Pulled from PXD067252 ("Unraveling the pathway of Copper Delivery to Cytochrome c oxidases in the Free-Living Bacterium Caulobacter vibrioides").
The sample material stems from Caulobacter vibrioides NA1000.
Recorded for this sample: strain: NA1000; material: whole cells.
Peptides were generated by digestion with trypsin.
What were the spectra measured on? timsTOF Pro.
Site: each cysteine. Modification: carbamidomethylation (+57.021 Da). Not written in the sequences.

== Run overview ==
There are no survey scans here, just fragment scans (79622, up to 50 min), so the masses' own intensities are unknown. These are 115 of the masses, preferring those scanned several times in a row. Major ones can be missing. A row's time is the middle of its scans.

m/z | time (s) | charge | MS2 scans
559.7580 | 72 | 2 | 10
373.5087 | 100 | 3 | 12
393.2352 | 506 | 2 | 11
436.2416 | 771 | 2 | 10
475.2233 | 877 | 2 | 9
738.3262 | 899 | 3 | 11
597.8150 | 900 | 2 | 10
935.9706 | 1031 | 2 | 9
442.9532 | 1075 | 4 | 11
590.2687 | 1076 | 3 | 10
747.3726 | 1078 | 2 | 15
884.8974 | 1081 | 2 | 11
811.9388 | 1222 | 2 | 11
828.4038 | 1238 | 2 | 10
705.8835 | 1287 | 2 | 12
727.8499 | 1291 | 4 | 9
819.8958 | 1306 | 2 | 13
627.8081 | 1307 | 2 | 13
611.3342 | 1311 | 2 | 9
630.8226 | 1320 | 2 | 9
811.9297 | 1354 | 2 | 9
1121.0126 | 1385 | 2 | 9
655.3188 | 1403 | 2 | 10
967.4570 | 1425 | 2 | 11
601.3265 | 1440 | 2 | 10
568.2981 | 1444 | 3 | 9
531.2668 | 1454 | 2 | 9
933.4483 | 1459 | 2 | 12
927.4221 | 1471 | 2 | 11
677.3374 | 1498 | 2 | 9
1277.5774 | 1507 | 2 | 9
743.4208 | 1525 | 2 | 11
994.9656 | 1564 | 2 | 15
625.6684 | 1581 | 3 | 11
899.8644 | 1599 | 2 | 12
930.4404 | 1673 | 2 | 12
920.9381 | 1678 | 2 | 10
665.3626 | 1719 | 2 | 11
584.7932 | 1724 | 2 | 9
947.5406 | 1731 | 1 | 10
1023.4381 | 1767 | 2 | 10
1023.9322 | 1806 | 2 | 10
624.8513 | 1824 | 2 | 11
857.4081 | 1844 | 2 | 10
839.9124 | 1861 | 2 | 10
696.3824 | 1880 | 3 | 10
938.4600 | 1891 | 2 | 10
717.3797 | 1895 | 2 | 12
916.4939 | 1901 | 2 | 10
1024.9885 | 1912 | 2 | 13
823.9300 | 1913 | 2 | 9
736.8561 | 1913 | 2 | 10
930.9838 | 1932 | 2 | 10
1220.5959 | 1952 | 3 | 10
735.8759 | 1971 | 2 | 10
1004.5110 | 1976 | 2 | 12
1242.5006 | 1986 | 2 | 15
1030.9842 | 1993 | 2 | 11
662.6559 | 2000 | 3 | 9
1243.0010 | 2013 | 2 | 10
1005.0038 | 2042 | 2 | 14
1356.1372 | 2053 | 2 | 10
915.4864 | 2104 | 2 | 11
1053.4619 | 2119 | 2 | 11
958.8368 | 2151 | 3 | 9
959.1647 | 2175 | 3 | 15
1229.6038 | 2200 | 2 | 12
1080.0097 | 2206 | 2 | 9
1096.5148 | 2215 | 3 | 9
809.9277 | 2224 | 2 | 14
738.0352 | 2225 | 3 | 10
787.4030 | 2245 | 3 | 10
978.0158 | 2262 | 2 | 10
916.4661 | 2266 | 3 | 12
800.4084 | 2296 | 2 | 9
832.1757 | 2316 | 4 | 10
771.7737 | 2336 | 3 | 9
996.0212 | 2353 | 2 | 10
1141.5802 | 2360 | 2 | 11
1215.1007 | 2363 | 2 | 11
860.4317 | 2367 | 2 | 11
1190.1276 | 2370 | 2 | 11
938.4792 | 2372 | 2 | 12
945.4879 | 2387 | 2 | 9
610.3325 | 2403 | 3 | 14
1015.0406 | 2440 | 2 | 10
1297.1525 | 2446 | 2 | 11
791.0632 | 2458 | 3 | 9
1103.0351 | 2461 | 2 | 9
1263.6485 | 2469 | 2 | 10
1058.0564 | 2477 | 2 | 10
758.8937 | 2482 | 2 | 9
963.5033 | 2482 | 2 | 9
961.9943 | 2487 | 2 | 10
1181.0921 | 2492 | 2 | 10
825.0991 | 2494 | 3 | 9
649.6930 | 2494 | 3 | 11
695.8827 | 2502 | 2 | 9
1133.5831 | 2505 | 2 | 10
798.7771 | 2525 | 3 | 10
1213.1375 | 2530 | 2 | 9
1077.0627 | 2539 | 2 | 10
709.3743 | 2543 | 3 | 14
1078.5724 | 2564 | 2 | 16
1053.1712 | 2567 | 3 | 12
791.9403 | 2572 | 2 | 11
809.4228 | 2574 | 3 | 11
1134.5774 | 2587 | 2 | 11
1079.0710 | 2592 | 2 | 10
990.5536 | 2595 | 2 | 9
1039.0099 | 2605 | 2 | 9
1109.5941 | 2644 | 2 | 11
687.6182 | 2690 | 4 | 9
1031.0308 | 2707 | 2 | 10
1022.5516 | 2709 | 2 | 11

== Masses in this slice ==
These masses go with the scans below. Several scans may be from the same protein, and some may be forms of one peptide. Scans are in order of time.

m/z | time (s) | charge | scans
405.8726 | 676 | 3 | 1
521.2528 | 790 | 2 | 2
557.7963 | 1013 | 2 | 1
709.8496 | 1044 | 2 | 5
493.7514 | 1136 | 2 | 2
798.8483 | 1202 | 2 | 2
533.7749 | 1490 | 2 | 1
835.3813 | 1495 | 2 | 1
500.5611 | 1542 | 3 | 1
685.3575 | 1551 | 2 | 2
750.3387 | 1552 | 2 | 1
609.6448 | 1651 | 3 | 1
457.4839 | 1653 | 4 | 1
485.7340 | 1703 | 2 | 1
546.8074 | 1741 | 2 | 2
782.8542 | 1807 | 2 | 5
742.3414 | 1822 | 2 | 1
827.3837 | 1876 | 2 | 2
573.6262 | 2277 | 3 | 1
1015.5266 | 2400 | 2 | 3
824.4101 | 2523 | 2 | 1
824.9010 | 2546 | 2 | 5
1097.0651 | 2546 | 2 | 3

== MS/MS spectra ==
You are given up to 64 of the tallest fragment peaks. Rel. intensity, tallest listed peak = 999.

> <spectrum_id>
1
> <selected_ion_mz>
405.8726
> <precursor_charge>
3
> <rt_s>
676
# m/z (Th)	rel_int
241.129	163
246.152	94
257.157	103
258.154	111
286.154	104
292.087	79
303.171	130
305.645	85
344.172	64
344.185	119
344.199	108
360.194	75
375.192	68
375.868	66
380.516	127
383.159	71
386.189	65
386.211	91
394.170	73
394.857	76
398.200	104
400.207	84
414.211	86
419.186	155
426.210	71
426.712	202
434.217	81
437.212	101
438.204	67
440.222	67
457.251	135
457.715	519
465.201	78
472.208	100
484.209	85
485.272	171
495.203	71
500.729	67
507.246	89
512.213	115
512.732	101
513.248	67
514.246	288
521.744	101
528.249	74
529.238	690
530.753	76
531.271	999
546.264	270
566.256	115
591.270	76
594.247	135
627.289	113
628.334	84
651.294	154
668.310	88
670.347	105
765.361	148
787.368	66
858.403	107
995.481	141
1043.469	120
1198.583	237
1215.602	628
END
Labelled peaks: {"434.217": "y3 +CVR", "531.271": "y4 +P", "344.185": "y5^2 +R", "286.154": "b2 +RE", "414.211": "b3 +Q", "529.238": "b4 +D", "257.157": "y2-NH3", "514.246": "y4-NH3", "670.347": "y5-NH3", "521.744": "y8-NH3^2", "512.213": "b4-NH3", "668.310": "b5-NH3", "765.361": "b6-NH3", "512.732": "b8-NH3^2", "258.154": "a2", "386.211": "a3", "1215.602": "precursor"}
Plausible peptides:
#1 REQDRPCVR, 99%
Protein: Phosphomethylpyrimidine synthase (thiC, B8GX84)

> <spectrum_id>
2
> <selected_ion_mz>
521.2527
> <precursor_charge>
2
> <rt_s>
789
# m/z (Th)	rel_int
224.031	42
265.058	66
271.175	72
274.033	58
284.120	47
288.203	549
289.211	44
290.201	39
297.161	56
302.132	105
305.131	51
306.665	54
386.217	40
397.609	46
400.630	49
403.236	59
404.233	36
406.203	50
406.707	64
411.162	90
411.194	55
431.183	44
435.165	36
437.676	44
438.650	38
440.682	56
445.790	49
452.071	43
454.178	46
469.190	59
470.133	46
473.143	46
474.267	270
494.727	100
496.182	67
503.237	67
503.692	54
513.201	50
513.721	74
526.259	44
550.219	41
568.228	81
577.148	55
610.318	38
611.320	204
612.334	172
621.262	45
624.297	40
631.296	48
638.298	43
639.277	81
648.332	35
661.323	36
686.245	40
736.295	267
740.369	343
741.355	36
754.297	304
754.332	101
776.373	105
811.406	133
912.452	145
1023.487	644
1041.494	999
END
Labelled peaks: {"288.203": "y2 +LR", "403.236": "y3 +D", "474.267": "y4 +A", "611.320": "y5 +H", "740.369": "y6 +E", "811.406": "y7 +A", "406.203": "y7^2", "912.452": "y8 +T", "302.132": "b3 +ETA", "431.183": "b4 +E", "568.228": "b5 +H", "639.277": "b6 +A", "754.297": "b7 +D", "271.175": "y2-NH3", "297.161": "y5-H2O^2", "284.120": "b3-H2O", "550.219": "b5-H2O", "621.262": "b6-H2O", "736.295": "b7-H2O", "1041.494": "precursor"}
Plausible peptides:
#1 ETAEHADLR, 99%
Protein: Cyclopropane fatty acid synthase-like protein (CCNA_02684, A0A0H3CCT6)

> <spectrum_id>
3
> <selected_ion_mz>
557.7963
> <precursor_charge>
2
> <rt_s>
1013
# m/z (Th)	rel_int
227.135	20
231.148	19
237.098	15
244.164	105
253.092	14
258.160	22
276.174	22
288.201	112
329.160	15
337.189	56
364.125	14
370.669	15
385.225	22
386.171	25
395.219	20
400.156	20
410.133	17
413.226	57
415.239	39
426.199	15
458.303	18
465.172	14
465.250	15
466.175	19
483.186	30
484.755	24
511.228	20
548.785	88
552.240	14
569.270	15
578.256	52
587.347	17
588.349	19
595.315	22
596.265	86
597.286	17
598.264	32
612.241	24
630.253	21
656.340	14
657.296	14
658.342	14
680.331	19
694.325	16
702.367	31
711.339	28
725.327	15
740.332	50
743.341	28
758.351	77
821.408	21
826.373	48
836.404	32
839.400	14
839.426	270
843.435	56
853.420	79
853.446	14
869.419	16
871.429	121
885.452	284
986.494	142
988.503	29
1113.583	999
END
Labelled peaks: {"244.164": "y2 +PK", "458.303": "y4 +TL", "587.347": "y5 +E", "702.367": "y6 +D", "839.426": "y7 +H", "986.494": "y8 +F", "276.174": "b2 +KF", "413.226": "b3 +H", "657.296": "b5 +DE", "329.160": "b5^2", "758.351": "b6 +T", "871.429": "b7 +L", "484.755": "b8^2 +P", "227.135": "y2-NH3", "821.408": "y7-H2O", "258.160": "b2-H2O", "395.219": "b3-H2O", "511.228": "b4-NH3", "740.332": "b6-H2O", "370.669": "b6-H2O^2", "853.420": "b7-H2O", "843.435": "a7", "548.785": "precursor-H2O^2", "483.186": "HDET internal"}
Plausible peptides:
#1 KFHDETLPK, 99%
Protein: Phosphomethylpyrimidine synthase (thiC, B8GX84)

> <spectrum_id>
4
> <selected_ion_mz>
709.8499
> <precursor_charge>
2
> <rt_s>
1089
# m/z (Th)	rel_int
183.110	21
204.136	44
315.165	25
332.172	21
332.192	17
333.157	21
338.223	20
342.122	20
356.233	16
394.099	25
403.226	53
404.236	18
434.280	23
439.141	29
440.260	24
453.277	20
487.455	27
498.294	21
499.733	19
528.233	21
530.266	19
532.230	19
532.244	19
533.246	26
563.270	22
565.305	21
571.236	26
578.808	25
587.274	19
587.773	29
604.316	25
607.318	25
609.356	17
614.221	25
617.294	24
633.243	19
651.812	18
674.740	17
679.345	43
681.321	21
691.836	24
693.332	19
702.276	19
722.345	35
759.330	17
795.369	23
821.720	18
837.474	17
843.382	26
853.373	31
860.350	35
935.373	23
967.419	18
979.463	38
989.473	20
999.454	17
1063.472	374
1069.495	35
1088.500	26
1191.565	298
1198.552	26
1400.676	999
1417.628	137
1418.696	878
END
Labelled peaks: {"204.136": "y2 +GK", "332.192": "y3 +Q", "403.226": "y4 +A", "607.318": "y6 +GF", "722.345": "y7 +N(deam)", "1063.472": "y10 +PED", "532.244": "y10^2", "1191.565": "y11 +K", "356.233": "b3 +QVK", "453.277": "b4 +P", "315.165": "y3-NH3", "587.274": "y11-H2O^2", "587.773": "y11-NH3^2", "338.223": "b3-H2O", "565.305": "b5-NH3", "679.345": "b6-H2O", "999.454": "b9-NH3", "499.733": "b9-H2O^2", "1069.495": "b10-H2O", "1198.552": "b11-NH3", "1418.696": "precursor"}
Plausible peptides:
#1 QVKPEDN(deam)GFAQGK, 98%
Protein: Phosphomethylpyrimidine synthase (thiC, B8GX84)

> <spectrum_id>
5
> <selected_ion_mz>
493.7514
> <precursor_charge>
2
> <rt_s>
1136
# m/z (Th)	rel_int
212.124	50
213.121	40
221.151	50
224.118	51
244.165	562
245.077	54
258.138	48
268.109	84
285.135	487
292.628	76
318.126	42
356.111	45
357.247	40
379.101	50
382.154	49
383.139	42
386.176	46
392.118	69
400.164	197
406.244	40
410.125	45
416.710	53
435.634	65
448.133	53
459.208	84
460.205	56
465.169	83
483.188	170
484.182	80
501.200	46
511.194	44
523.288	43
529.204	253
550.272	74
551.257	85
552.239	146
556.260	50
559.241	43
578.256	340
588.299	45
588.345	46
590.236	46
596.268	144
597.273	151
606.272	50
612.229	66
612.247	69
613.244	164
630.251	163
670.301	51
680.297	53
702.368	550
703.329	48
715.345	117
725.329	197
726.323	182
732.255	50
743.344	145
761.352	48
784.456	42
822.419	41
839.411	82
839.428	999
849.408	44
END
Relative to scan 3, the neutral mass is about 128.09 Da lighter. Shared peaks include that scan's y2, y6 and y7. Moved by the same mass: that scan's b3 to 285.135 (b2 here), b5 to 529.204 (b4 here), b6 to 630.251 (b5 here), b7 to 743.344 (b6 here).
Labelled peaks: {"244.165": "y2 +PK", "357.247": "y3 +L", "702.368": "y6 +DET", "839.428": "y7 +H", "285.135": "b2 +FH", "400.164": "b3 +D", "529.204": "b4 +E", "630.251": "b5 +T", "743.344": "b6 +L", "382.154": "b3-H2O", "511.194": "b4-H2O", "612.247": "b5-H2O", "725.329": "b6-H2O", "715.345": "a6", "245.077": "DE internal", "459.208": "DETL internal", "483.188": "HDET internal"}
Plausible peptides:
#1 FHDETLPK, 99%
Protein: Phosphomethylpyrimidine synthase (thiC, B8GX84)

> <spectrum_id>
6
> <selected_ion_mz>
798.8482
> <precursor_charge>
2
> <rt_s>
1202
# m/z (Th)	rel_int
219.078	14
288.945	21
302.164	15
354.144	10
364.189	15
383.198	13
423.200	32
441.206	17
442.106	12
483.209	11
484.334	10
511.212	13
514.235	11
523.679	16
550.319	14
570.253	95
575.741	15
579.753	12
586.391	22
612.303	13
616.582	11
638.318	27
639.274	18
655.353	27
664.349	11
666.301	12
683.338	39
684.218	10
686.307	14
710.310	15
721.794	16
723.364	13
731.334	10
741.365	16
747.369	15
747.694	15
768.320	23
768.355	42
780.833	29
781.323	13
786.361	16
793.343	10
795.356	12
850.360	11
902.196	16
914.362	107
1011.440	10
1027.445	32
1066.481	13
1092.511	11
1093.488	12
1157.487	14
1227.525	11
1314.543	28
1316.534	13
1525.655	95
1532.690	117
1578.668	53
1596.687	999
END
Labelled peaks: {"639.274": "y5", "710.310": "y6 +A", "914.362": "y8 +GM(ox)", "1027.445": "y9 +L", "1227.525": "y11 +AE", "1525.655": "y14 +PNS", "441.206": "b5", "570.253": "b6 +E", "683.338": "b7 +L", "793.343": "y7-CH4SO", "850.360": "y8-CH4SO", "423.200": "b5-H2O", "1596.687": "precursor", "612.303": "PNSAEL internal"}
Plausible peptides:
#1 APNSAELGM(ox)AEM(ox)SEK, 99%
Protein: Phosphomethylpyrimidine synthase (thiC, B8GX84)

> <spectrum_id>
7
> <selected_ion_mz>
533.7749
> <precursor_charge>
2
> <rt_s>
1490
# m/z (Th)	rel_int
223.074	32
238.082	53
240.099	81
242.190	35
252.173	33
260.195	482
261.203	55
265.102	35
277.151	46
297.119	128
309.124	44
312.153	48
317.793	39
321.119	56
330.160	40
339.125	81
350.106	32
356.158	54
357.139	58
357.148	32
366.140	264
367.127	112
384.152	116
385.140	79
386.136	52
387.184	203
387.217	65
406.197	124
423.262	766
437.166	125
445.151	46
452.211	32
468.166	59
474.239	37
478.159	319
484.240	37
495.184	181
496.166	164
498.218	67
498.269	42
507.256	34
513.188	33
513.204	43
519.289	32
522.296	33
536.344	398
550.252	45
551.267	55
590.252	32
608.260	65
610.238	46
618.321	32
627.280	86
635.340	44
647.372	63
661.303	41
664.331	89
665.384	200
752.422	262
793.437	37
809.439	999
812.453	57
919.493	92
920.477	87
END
Labelled peaks: {"260.195": "y2 +LK", "423.262": "y3 +Y", "536.344": "y4 +I", "665.384": "y5 +E", "752.422": "y6 +S", "809.439": "y7 +G", "647.372": "y5-H2O", "919.493": "y8-H2O", "920.477": "y8-NH3", "240.099": "b2-H2O", "297.119": "b3-H2O", "384.152": "b4-H2O", "385.140": "b4-NH3", "513.188": "b5-H2O", "387.184": "GSEI internal", "406.197": "EIY internal"}
Plausible peptides:
#1 EQGSEIYLK, 99%
Protein: Phosphomethylpyrimidine synthase (thiC, B8GX84)

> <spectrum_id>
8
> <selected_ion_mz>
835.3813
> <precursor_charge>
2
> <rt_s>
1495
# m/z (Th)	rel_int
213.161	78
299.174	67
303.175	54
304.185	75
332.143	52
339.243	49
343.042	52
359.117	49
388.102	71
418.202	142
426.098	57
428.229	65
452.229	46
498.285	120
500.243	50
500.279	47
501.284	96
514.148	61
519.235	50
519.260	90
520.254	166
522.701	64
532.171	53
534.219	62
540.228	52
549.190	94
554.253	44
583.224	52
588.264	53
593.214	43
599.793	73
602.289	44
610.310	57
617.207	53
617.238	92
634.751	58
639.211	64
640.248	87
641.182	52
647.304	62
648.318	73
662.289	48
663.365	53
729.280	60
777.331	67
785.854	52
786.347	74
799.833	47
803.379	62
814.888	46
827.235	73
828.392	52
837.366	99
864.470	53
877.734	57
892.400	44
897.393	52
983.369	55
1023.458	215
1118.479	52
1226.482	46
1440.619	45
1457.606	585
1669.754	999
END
Labelled peaks: {"303.175": "y2 +QR", "418.202": "y3 +D", "519.260": "y4 +T", "1457.606": "y12", "785.854": "y13^2 +I", "213.161": "b2 +VI", "500.279": "b5 +TAD", "647.304": "b6 +M(ox)", "1023.458": "b9 +NDF", "892.400": "y7-NH3", "634.751": "y10-NH3^2", "777.331": "y13-NH3^2", "803.379": "precursor-CH4SO^2", "1669.754": "precursor"}
Plausible peptides:
#1 VITADM(ox)NDFQTDQR, 99%
Protein: Cyclopropane fatty acid synthase-like protein (CCNA_02684, A0A0H3CCT6)

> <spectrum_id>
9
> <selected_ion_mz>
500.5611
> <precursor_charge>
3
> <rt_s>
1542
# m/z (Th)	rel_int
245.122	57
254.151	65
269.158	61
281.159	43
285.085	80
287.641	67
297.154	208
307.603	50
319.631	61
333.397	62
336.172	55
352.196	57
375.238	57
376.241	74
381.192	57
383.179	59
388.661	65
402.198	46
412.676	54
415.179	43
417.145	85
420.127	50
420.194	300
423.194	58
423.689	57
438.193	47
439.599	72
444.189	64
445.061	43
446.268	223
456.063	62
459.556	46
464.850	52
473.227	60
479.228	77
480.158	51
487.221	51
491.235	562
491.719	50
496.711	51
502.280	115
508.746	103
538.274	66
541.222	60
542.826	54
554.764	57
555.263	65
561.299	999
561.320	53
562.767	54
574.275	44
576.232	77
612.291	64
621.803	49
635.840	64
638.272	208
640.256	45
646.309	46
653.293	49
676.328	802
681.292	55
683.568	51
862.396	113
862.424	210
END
Labelled peaks: {"375.238": "y3 +ISR", "446.268": "y4 +A", "561.299": "y5 +D", "676.328": "y6 +D", "862.396": "y7 +W", "653.293": "y12^2", "420.194": "b5", "491.235": "b6 +A", "638.272": "b7 +M(ox)", "412.676": "b8^2 +W", "245.122": "y2-NH3", "423.194": "y7-NH3^2", "496.711": "y8-NH3^2", "473.227": "b6-H2O", "479.228": "precursor-CH4SO^3", "297.154": "PGAA internal", "415.179": "DDAI internal", "444.189": "PGAAM(ox) internal"}
Plausible peptides:
#1 GHPGAAM(ox)WDDAISR, 99%
Protein: Phosphomethylpyrimidine synthase (thiC, B8GX84)

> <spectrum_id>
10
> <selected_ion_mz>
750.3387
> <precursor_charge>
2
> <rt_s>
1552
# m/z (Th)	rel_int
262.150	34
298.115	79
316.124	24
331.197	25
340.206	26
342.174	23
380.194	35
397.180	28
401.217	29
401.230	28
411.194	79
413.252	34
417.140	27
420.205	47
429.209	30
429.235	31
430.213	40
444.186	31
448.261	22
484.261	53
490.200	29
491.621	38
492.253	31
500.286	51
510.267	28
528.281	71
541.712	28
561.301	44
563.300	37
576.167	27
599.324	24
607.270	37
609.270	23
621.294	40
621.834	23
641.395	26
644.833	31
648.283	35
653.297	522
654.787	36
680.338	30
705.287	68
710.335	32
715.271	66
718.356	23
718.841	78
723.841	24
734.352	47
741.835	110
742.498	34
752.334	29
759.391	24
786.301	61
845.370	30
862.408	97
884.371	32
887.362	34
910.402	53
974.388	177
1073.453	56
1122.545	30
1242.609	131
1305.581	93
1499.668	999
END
Same neutral mass as scan 9, in a different charge state and at about the same time. Shared peaks include that scan's b5, y5, y7 and y12^2.
Labelled peaks: {"262.150": "y2 +SR", "561.301": "y5 +DAI", "862.408": "y7 +WD", "1305.581": "y12", "653.297": "y12^2", "420.205": "b5", "845.370": "y7-NH3", "741.835": "precursor-NH3^2", "1499.668": "precursor", "417.140": "WDD internal"}
Plausible peptides:
#1 GHPGAAM(ox)WDDAISR, 90%
Protein: Phosphomethylpyrimidine synthase (thiC, B8GX84)

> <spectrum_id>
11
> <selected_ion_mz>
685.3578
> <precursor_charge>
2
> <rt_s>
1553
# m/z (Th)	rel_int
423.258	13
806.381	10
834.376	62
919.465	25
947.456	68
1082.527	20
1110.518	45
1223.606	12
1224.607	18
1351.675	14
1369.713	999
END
Labelled peaks: {"423.258": "y3 +YLK", "834.376": "b7", "947.456": "b8 +I", "1110.518": "b9 +Y", "1223.606": "b10 +L", "806.381": "a7", "919.465": "a8", "1082.527": "a9", "1369.713": "precursor", "1224.607": "b10+i"}
Plausible peptides:
#1 FREQGSEIYLK, 90%
Protein: Phosphomethylpyrimidine synthase (thiC, B8GX84)

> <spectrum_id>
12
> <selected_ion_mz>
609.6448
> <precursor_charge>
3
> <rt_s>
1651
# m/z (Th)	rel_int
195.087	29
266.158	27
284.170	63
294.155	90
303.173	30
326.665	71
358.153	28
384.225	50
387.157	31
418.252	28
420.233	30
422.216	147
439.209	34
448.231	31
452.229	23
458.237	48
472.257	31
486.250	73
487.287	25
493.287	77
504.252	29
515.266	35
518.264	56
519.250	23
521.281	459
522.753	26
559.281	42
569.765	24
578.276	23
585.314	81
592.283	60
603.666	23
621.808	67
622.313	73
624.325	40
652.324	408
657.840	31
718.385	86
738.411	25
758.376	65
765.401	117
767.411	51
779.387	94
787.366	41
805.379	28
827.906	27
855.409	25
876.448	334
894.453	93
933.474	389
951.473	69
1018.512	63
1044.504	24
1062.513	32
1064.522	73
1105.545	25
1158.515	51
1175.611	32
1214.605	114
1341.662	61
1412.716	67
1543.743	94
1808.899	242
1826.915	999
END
Labelled peaks: {"284.170": "y2 +HK", "486.250": "y4 +AM", "585.314": "y5 +V", "779.387": "y7 +GH", "876.448": "y8 +P", "933.474": "y9 +G", "1062.513": "y10 +E", "1175.611": "y11 +I", "195.087": "b2 +HG", "294.155": "b3 +V", "422.216": "b4 +Q", "521.281": "b5 +V", "652.324": "b6 +M", "326.665": "b6^2", "765.401": "b7 +I", "894.453": "b8 +E", "951.473": "b9 +G", "1105.545": "b11 +PG", "621.808": "b12^2 +H", "1341.662": "b13 +V", "1412.716": "b14 +A", "1543.743": "b15 +M", "1044.504": "y10-H2O", "522.753": "y10-H2O^2", "758.376": "y14-H2O^2", "504.252": "b5-NH3", "439.209": "b8-NH3^2", "266.158": "a3", "493.287": "a5", "624.325": "a6", "1826.915": "precursor", "384.225": "GVQV internal", "472.257": "QVMI internal", "622.313": "b12^2+i"}
Plausible peptides:
#1 HGVQVMIEGPGHVAMHK, 99%
Protein: Phosphomethylpyrimidine synthase (thiC, B8GX84)

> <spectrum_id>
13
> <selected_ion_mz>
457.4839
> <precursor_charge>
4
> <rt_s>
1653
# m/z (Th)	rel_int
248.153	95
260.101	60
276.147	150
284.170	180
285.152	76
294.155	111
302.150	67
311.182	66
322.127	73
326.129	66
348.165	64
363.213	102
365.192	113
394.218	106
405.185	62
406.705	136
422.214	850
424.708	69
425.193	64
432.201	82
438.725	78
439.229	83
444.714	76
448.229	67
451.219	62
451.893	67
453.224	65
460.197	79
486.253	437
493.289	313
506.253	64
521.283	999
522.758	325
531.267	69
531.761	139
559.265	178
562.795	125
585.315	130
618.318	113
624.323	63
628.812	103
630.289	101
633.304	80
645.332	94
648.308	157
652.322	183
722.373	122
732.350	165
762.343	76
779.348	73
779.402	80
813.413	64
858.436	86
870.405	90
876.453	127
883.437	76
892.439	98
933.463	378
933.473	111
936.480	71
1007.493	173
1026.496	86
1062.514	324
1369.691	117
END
The same neutral mass as scan 12, at another charge and at about the same time. Shared peaks include scan 12's b6, y2, y4, y5, y7, y8, y9 and y10.
Labelled peaks: {"284.170": "y2 +HK", "486.253": "y4 +AM", "585.315": "y5 +V", "722.373": "y6 +H", "779.402": "y7 +G", "876.453": "y8 +P", "438.725": "y8^2", "933.473": "y9 +G", "1062.514": "y10 +E", "531.761": "y10^2", "294.155": "b3 +HGV", "422.214": "b4 +Q", "521.283": "b5 +V", "652.322": "b6 +M", "522.758": "y10-H2O^2", "276.147": "b3-H2O", "405.185": "b4-NH3", "933.463": "b9-H2O", "394.218": "a4", "493.289": "a5", "453.224": "precursor-NH3^4", "302.150": "VAM internal", "365.192": "GHVA internal", "439.229": "y8^2+i"}
Plausible peptides:
#1 HGVQVMIEGPGHVAMHK, 99%
Protein: Phosphomethylpyrimidine synthase (thiC, B8GX84)

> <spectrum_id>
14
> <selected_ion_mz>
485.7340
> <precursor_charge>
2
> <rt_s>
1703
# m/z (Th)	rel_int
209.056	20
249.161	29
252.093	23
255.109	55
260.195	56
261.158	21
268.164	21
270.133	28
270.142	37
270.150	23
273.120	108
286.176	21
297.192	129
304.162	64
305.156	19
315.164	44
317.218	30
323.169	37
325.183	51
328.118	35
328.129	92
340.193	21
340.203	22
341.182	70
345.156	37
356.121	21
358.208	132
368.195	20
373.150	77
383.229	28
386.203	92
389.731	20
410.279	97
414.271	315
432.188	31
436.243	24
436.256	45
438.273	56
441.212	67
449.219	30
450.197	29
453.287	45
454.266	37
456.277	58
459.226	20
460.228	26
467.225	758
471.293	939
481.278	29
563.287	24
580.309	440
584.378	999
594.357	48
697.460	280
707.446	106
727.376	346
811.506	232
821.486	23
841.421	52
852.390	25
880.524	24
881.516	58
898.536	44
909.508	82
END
Labelled peaks: {"304.162": "y2 +ER", "467.225": "y3 +Y", "580.309": "y4 +L", "727.376": "y5 +F", "841.421": "y6 +N", "449.219": "y3-H2O", "450.197": "y3-NH3", "563.287": "y4-NH3", "373.150": "b3-H2O"}
Plausible peptides:
#1 ENFLYER, 99%
Protein: Phosphomethylpyrimidine synthase (thiC, B8GX84)
Likely interfering peptide: ASNIIGPGLK/2 at m/z 485.29, with y2 260.195, b3 273.120, y3 317.218, b4 386.203, y4 414.271, y5 471.293, y6 584.378, y7 697.460, y8 811.506, y9 898.536

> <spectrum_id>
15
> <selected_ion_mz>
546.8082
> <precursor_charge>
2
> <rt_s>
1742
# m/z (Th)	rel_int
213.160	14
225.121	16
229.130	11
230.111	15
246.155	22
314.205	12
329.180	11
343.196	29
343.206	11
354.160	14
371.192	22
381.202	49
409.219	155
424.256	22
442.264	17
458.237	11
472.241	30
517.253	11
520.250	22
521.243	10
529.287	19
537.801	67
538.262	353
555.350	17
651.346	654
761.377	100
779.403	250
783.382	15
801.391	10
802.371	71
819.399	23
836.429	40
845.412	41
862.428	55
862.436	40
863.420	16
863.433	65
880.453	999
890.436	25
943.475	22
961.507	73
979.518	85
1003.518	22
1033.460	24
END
Labelled peaks: {"246.155": "y2 +AR", "409.219": "y3 +Y", "538.262": "y4 +E", "651.346": "y5 +L", "779.403": "y6 +Q", "880.453": "y7 +T", "979.518": "y8 +V", "213.160": "b2 +LV", "314.205": "b3 +T", "442.264": "b4 +Q", "555.350": "b5 +L", "229.130": "y2-NH3", "520.250": "y4-H2O", "381.202": "y6-H2O^2", "862.436": "y7-H2O", "863.420": "y7-NH3", "961.507": "y8-H2O", "424.256": "b4-H2O", "537.801": "precursor-H2O^2", "230.111": "TQ internal", "329.180": "VTQ internal", "343.196": "TQL internal", "371.192": "QLE internal", "472.241": "TQLE internal"}
Plausible peptides:
#1 LVTQLEYAR, 99%
Protein: Phosphomethylpyrimidine synthase (thiC, B8GX84)

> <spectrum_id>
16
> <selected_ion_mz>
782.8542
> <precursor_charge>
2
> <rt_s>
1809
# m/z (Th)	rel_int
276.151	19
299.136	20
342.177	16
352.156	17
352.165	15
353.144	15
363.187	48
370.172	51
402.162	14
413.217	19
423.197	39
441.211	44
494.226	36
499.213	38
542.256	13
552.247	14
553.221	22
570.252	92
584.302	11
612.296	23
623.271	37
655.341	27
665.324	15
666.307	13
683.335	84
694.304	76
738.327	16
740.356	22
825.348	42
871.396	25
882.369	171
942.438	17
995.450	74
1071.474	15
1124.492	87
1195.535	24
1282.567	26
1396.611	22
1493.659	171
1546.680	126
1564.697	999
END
Compared with scan 6, the neutral mass is about 31.99 Da lighter. Recurring here: that scan's b5, b6 and b7. Shifted by that mass: that scan's y8 to 882.369, y9 to 995.450, y11 to 1195.535, y14 to 1493.659.
Labelled peaks: {"276.151": "y2 +EK", "363.187": "y3 +S", "494.226": "y4 +M", "623.271": "y5 +E", "694.304": "y6 +A", "825.348": "y7 +M", "882.369": "y8 +G", "995.450": "y9 +L", "1124.492": "y10 +E", "1195.535": "y11 +A", "1282.567": "y12 +S", "1396.611": "y13 +N", "1493.659": "y14 +P", "370.172": "b4", "441.211": "b5 +A", "570.252": "b6 +E", "683.335": "b7 +L", "740.356": "b8 +G", "871.396": "b9 +M", "942.438": "b10 +A", "1071.474": "b11 +E", "738.327": "y14-H2O^2", "352.165": "b4-H2O", "353.144": "b4-NH3", "423.197": "b5-H2O", "552.247": "b6-H2O", "553.221": "b6-NH3", "665.324": "b7-H2O", "666.307": "b7-NH3", "342.177": "a4", "413.217": "a5", "542.256": "a6", "655.341": "a7", "1564.697": "precursor", "299.136": "PNS internal", "402.162": "NSAE internal", "499.213": "PNSAE internal", "612.296": "PNSAEL internal"}
Plausible peptides:
#1 APNSAELGMAEMSEK, 99%
Protein: Phosphomethylpyrimidine synthase (thiC, B8GX84)

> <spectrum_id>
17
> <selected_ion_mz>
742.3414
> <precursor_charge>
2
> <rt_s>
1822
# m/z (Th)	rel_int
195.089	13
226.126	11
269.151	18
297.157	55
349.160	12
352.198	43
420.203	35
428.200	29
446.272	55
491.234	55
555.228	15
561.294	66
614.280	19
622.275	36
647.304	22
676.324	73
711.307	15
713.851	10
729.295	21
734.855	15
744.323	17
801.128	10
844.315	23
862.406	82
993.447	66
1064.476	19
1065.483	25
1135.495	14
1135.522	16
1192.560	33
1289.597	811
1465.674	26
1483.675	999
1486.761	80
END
Relative to scan 9, the neutral mass is about 15.99 Da lighter. The peaks in common include scan 9's b5, b6, y4, y5, y6 and y7. Moved by the same mass: that scan's b7 to 622.275.
Labelled peaks: {"446.272": "y4", "561.294": "y5 +D", "676.324": "y6 +D", "862.406": "y7 +W", "993.447": "y8 +M", "1064.476": "y9 +A", "1135.522": "y10 +A", "1192.560": "y11 +G", "1289.597": "y12 +P", "195.089": "b2 +GH", "349.160": "b4 +PG", "420.203": "b5 +A", "491.234": "b6 +A", "622.275": "b7 +M", "555.228": "b11^2", "1483.675": "precursor", "297.157": "PGAA internal", "428.200": "PGAAM internal", "614.280": "PGAAMW internal"}
Plausible peptides:
#1 GHPGAAMWDDAISR, 99%
Protein: Phosphomethylpyrimidine synthase (thiC, B8GX84)

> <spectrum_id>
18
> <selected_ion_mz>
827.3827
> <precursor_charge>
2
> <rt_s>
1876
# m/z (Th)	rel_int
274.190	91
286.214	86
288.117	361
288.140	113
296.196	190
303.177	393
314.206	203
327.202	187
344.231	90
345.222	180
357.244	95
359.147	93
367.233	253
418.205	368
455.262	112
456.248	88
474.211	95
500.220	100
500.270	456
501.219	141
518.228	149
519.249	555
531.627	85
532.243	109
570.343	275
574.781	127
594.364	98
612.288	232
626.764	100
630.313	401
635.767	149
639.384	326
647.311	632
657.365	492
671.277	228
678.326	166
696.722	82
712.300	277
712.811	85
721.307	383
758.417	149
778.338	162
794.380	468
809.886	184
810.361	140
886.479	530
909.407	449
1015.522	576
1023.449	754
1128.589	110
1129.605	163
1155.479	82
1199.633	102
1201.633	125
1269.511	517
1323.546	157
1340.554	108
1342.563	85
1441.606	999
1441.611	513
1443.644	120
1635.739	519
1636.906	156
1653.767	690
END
Compared with scan 8, this peptide measures about 16.00 Da lighter. Recurring here: scan 8's b5, y2, y3 and y4. Shifted by that mass: that scan's y12 to 1441.606.
Labelled peaks: {"303.177": "y2 +QR", "418.205": "y3 +D", "519.249": "y4 +T", "647.311": "y5 +Q", "794.380": "y6 +F", "909.407": "y7 +D", "1023.449": "y8 +N", "1269.511": "y10 +DM", "1340.554": "y11 +A", "1441.606": "y12 +T", "721.307": "y12^2", "314.206": "b3 +VIT", "500.270": "b5 +AD", "1323.546": "y11-NH3", "712.300": "y12-H2O^2", "296.196": "b3-H2O", "367.233": "b4-H2O", "286.214": "a3", "288.117": "TAD internal"}
Plausible peptides:
#1 VITADMNDFQTDQR, 99%
Protein: Cyclopropane fatty acid synthase-like protein (CCNA_02684, A0A0H3CCT6)
Likely interfering peptide: ALAAQALEQTSPQAVR/2 at m/z 827.45, with b4 327.202, y3 345.222, b5 455.262, b7 639.384, y6 657.365, y7 758.417, y8 886.479, y9 1015.522, y11 1199.633

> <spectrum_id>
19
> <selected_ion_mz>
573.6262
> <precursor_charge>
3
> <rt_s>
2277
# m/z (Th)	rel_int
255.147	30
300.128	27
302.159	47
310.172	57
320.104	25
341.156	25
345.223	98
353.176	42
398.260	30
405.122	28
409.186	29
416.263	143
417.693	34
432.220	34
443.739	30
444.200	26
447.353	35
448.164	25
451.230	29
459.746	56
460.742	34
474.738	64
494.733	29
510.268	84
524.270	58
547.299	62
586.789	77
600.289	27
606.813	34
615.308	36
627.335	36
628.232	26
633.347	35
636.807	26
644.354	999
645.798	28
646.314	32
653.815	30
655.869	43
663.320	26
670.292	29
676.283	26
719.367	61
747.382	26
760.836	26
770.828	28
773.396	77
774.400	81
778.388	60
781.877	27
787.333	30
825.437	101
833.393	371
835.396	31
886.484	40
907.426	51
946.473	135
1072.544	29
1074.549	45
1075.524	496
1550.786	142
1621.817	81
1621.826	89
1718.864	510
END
Labelled peaks: {"345.223": "y3 +IGR", "416.263": "y4 +A", "547.299": "y5 +M", "644.354": "y6 +P", "773.396": "y7 +E", "886.484": "y8 +L", "443.739": "y8^2", "1072.544": "y10 +GE", "1550.786": "y14", "1621.817": "y15 +A", "510.268": "b5", "833.393": "b8 +HGE", "946.473": "b9 +L", "1075.524": "b10 +E", "586.789": "b11^2 +P", "627.335": "y6-NH3", "653.815": "y12-NH3^2", "255.147": "a3", "1718.864": "precursor"}
Plausible peptides:
#1 PANINHGELEPMAIGR, 99%
Protein: Phosphomethylpyrimidine synthase (thiC, B8GX84)

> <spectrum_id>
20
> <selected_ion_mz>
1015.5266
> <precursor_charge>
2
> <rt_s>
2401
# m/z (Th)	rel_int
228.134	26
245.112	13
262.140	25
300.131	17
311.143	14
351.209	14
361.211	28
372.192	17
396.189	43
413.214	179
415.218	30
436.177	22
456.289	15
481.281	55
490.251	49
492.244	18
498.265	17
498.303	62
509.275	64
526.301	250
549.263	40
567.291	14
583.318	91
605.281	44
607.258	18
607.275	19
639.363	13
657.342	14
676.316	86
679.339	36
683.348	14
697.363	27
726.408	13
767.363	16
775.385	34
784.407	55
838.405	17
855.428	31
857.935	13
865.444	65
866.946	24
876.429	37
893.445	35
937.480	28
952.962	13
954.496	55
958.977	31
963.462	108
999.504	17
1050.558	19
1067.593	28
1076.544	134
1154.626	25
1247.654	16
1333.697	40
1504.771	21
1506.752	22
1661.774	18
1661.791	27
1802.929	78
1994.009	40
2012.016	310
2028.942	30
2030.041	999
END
Labelled peaks: {"262.140": "y2 +DK", "361.211": "y3 +V", "490.251": "y4 +E", "605.281": "y5 +D", "676.316": "y6 +A", "775.385": "y7 +V", "876.429": "y8 +T", "963.462": "y9 +S", "1076.544": "y10 +L", "1333.697": "y13 +SAV", "1504.771": "y15 +GN", "1802.929": "y18 +ANI", "958.977": "y19^2 +N", "228.134": "b2 +IN", "413.214": "b4 +AN", "526.301": "b5 +I", "583.318": "b6 +G", "697.363": "b7 +N", "784.407": "b8 +S", "855.428": "b9 +A", "954.496": "b10 +V", "1067.593": "b11 +L", "1154.626": "b12 +S", "245.112": "y2-NH3", "857.935": "y17-NH3^2", "893.445": "y18-NH3^2", "396.189": "b4-NH3", "509.275": "b5-NH3", "679.339": "b7-H2O", "767.363": "b8-NH3", "838.405": "b9-NH3", "937.480": "b10-NH3", "1050.558": "b11-NH3", "498.303": "a5", "2030.041": "precursor", "300.131": "NAN internal"}
Plausible peptides:
#1 INANIGNSAVLSTVADEVDK, 99%
Protein: Phosphomethylpyrimidine synthase (thiC, B8GX84)

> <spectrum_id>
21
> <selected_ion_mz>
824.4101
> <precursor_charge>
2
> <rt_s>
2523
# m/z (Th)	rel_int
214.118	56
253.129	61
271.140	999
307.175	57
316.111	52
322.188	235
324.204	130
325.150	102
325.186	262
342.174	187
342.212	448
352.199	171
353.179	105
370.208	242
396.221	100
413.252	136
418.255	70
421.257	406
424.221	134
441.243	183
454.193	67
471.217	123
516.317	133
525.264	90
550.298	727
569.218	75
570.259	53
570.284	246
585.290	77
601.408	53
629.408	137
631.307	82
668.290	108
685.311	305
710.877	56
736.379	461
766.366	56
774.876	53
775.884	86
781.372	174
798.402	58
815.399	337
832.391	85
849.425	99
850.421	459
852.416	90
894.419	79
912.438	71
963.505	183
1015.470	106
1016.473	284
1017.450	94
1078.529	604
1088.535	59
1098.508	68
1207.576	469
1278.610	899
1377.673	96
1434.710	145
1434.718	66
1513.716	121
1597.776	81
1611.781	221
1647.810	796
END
Labelled peaks: {"322.188": "y2 +FR", "421.257": "y3 +V", "550.298": "y4 +E", "736.379": "y5 +W", "850.421": "y6 +N", "963.505": "y7 +L", "1078.529": "y8 +D", "1207.576": "y9 +E", "1278.610": "y10 +A", "1377.673": "y11 +V", "1434.710": "y12 +G", "774.876": "y13^2 +N", "214.118": "b2 +VN", "271.140": "b3 +G", "370.208": "b4 +V", "441.243": "b5 +A", "570.284": "b6 +E", "685.311": "b7 +D", "798.402": "b8 +L", "912.438": "b9 +N", "1098.508": "b10 +W", "766.366": "y13-NH3^2", "253.129": "b3-H2O", "352.199": "b4-H2O", "353.179": "b4-NH3", "424.221": "b5-NH3", "668.290": "b7-NH3", "781.372": "b8-NH3", "894.419": "b9-H2O", "342.212": "a4", "413.252": "a5", "815.399": "precursor-H2O^2", "1647.810": "precursor", "316.111": "AED internal", "342.174": "NGVA internal"}
Plausible peptides:
#1 VNGVAEDLNWEVFR, 99%
Protein: Phosphomethylpyrimidine synthase (thiC, B8GX84)

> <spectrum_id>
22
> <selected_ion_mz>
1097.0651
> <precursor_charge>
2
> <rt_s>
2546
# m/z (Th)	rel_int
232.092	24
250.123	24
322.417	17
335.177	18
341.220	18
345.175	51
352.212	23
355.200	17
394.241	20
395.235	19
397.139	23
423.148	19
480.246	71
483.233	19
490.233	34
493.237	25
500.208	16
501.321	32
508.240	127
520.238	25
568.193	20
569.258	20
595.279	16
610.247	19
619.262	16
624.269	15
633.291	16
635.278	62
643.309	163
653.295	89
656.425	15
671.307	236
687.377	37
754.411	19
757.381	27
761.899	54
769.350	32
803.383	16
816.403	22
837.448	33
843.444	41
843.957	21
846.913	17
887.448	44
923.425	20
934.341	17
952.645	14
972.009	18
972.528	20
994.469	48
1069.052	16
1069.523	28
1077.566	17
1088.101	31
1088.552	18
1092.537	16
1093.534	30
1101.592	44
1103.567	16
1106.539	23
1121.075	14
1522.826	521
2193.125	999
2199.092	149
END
Labelled peaks: {"501.321": "y5", "687.377": "y7 +GE", "887.448": "y9 +AE", "1101.592": "y11 +TL", "1522.826": "y16", "843.444": "y17^2 +Y", "972.009": "y20^2 +SGL", "508.240": "b5", "671.307": "b6 +Y", "1092.537": "b11", "490.233": "b5-H2O", "653.295": "b6-H2O", "480.246": "a5", "643.309": "a6", "1088.552": "precursor-NH3^2", "2193.125": "precursor", "232.092": "SSG internal", "345.175": "SSGL internal"}
Plausible peptides:
#1 YSSGLYPPGAVTLAEGEAAALR, 90%
Protein: Cyclopropane fatty acid synthase-like protein (CCNA_02684, A0A0H3CCT6)

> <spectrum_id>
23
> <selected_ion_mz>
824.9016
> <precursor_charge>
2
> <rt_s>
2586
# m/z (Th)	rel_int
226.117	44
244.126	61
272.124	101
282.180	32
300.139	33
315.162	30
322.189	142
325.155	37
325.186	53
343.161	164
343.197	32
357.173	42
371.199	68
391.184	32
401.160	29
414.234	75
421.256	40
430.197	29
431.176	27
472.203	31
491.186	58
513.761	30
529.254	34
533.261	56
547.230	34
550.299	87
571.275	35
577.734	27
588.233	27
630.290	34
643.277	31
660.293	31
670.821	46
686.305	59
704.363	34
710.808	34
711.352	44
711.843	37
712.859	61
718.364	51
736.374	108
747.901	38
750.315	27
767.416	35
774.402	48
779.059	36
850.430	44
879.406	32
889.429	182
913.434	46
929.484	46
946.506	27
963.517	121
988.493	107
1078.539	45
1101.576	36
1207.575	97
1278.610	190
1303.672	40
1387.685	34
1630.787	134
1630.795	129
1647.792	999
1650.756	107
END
Compared with scan 21, the neutral mass is about 0.98 Da heavier. The peaks in common include scan 21's y3, y4, y5, y6, y7, y8, y9 and y10. Shifted by that mass: that scan's b3 to 272.124, b4 to 371.199, b6 to 571.275, b7 to 686.305, b9 to 913.434.
Labelled peaks: {"322.189": "y2 +FR", "421.256": "y3 +V", "550.299": "y4 +E", "736.374": "y5 +W", "850.430": "y6 +N", "963.517": "y7 +L", "1078.539": "y8 +D", "1207.575": "y9 +E", "1278.610": "y10 +A", "272.124": "b3 +VN(deam)G", "371.199": "b4 +V", "571.275": "b6 +AE", "686.305": "b7 +D", "913.434": "b9 +LN", "533.261": "y4-NH3", "718.364": "y5-H2O", "244.126": "a3", "343.197": "a4", "343.161": "DLN internal", "472.203": "EDLN internal"}
Plausible peptides:
#1 VN(deam)GVAEDLNWEVFR, 95%
Protein: Phosphomethylpyrimidine synthase (thiC, B8GX84)

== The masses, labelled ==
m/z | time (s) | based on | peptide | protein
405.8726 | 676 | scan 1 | REQDRPCVR | thiC
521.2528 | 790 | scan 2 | ETAEHADLR | Cyclopropane fatty acid synthase-like protein (A0A0H3CCT6)
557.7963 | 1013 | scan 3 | KFHDETLPK | thiC
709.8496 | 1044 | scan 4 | QVKPEDN(deam)GFAQGK | thiC
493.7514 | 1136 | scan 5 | FHDETLPK | thiC
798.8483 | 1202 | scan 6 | APNSAELGM(ox)AEM(ox)SEK | thiC
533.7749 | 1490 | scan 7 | EQGSEIYLK | thiC
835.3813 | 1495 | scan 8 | VITADM(ox)NDFQTDQR | Cyclopropane fatty acid synthase-like protein (A0A0H3CCT6)
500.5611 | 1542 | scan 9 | GHPGAAM(ox)WDDAISR | thiC
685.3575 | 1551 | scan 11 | FREQGSEIYLK | thiC
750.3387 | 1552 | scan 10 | GHPGAAM(ox)WDDAISR | thiC
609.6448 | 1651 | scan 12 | HGVQVMIEGPGHVAMHK | thiC
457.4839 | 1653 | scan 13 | HGVQVMIEGPGHVAMHK | thiC
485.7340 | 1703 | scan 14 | ENFLYER | thiC
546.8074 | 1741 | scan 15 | LVTQLEYAR | thiC
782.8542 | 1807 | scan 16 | APNSAELGMAEMSEK | thiC
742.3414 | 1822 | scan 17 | GHPGAAMWDDAISR | thiC
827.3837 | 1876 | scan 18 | VITADMNDFQTDQR | Cyclopropane fatty acid synthase-like protein (A0A0H3CCT6)
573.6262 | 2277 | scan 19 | PANINHGELEPMAIGR | thiC
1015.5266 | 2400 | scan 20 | INANIGNSAVLSTVADEVDK | thiC
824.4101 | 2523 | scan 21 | VNGVAEDLNWEVFR | thiC
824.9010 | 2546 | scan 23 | VN(deam)GVAEDLNWEVFR | thiC
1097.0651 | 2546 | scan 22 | YSSGLYPPGAVTLAEGEAAALR | Cyclopropane fatty acid synthase-like protein (A0A0H3CCT6)

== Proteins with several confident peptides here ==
- Scans 1, 3, 4, 5, 6, 7, 9, 10, 11, 12, 13, 14, 15, 16, 17, 19, 20, 21 and 23: 14 peptides of Phosphomethylpyrimidine synthase (thiC, B8GX84). These scans cover residues 97-109, 130-138, 157-165, 195-210, 216-235, 283-296, 349-355, 406-422, 509-522, 544-552 and 585-610 of its 612 residues.
- Scans 2, 8, 18 and 22: 3 peptides of Cyclopropane fatty acid synthase-like protein (CCNA_02684, A0A0H3CCT6). These scans cover residues 85-115 and 170-183 of its 347 residues.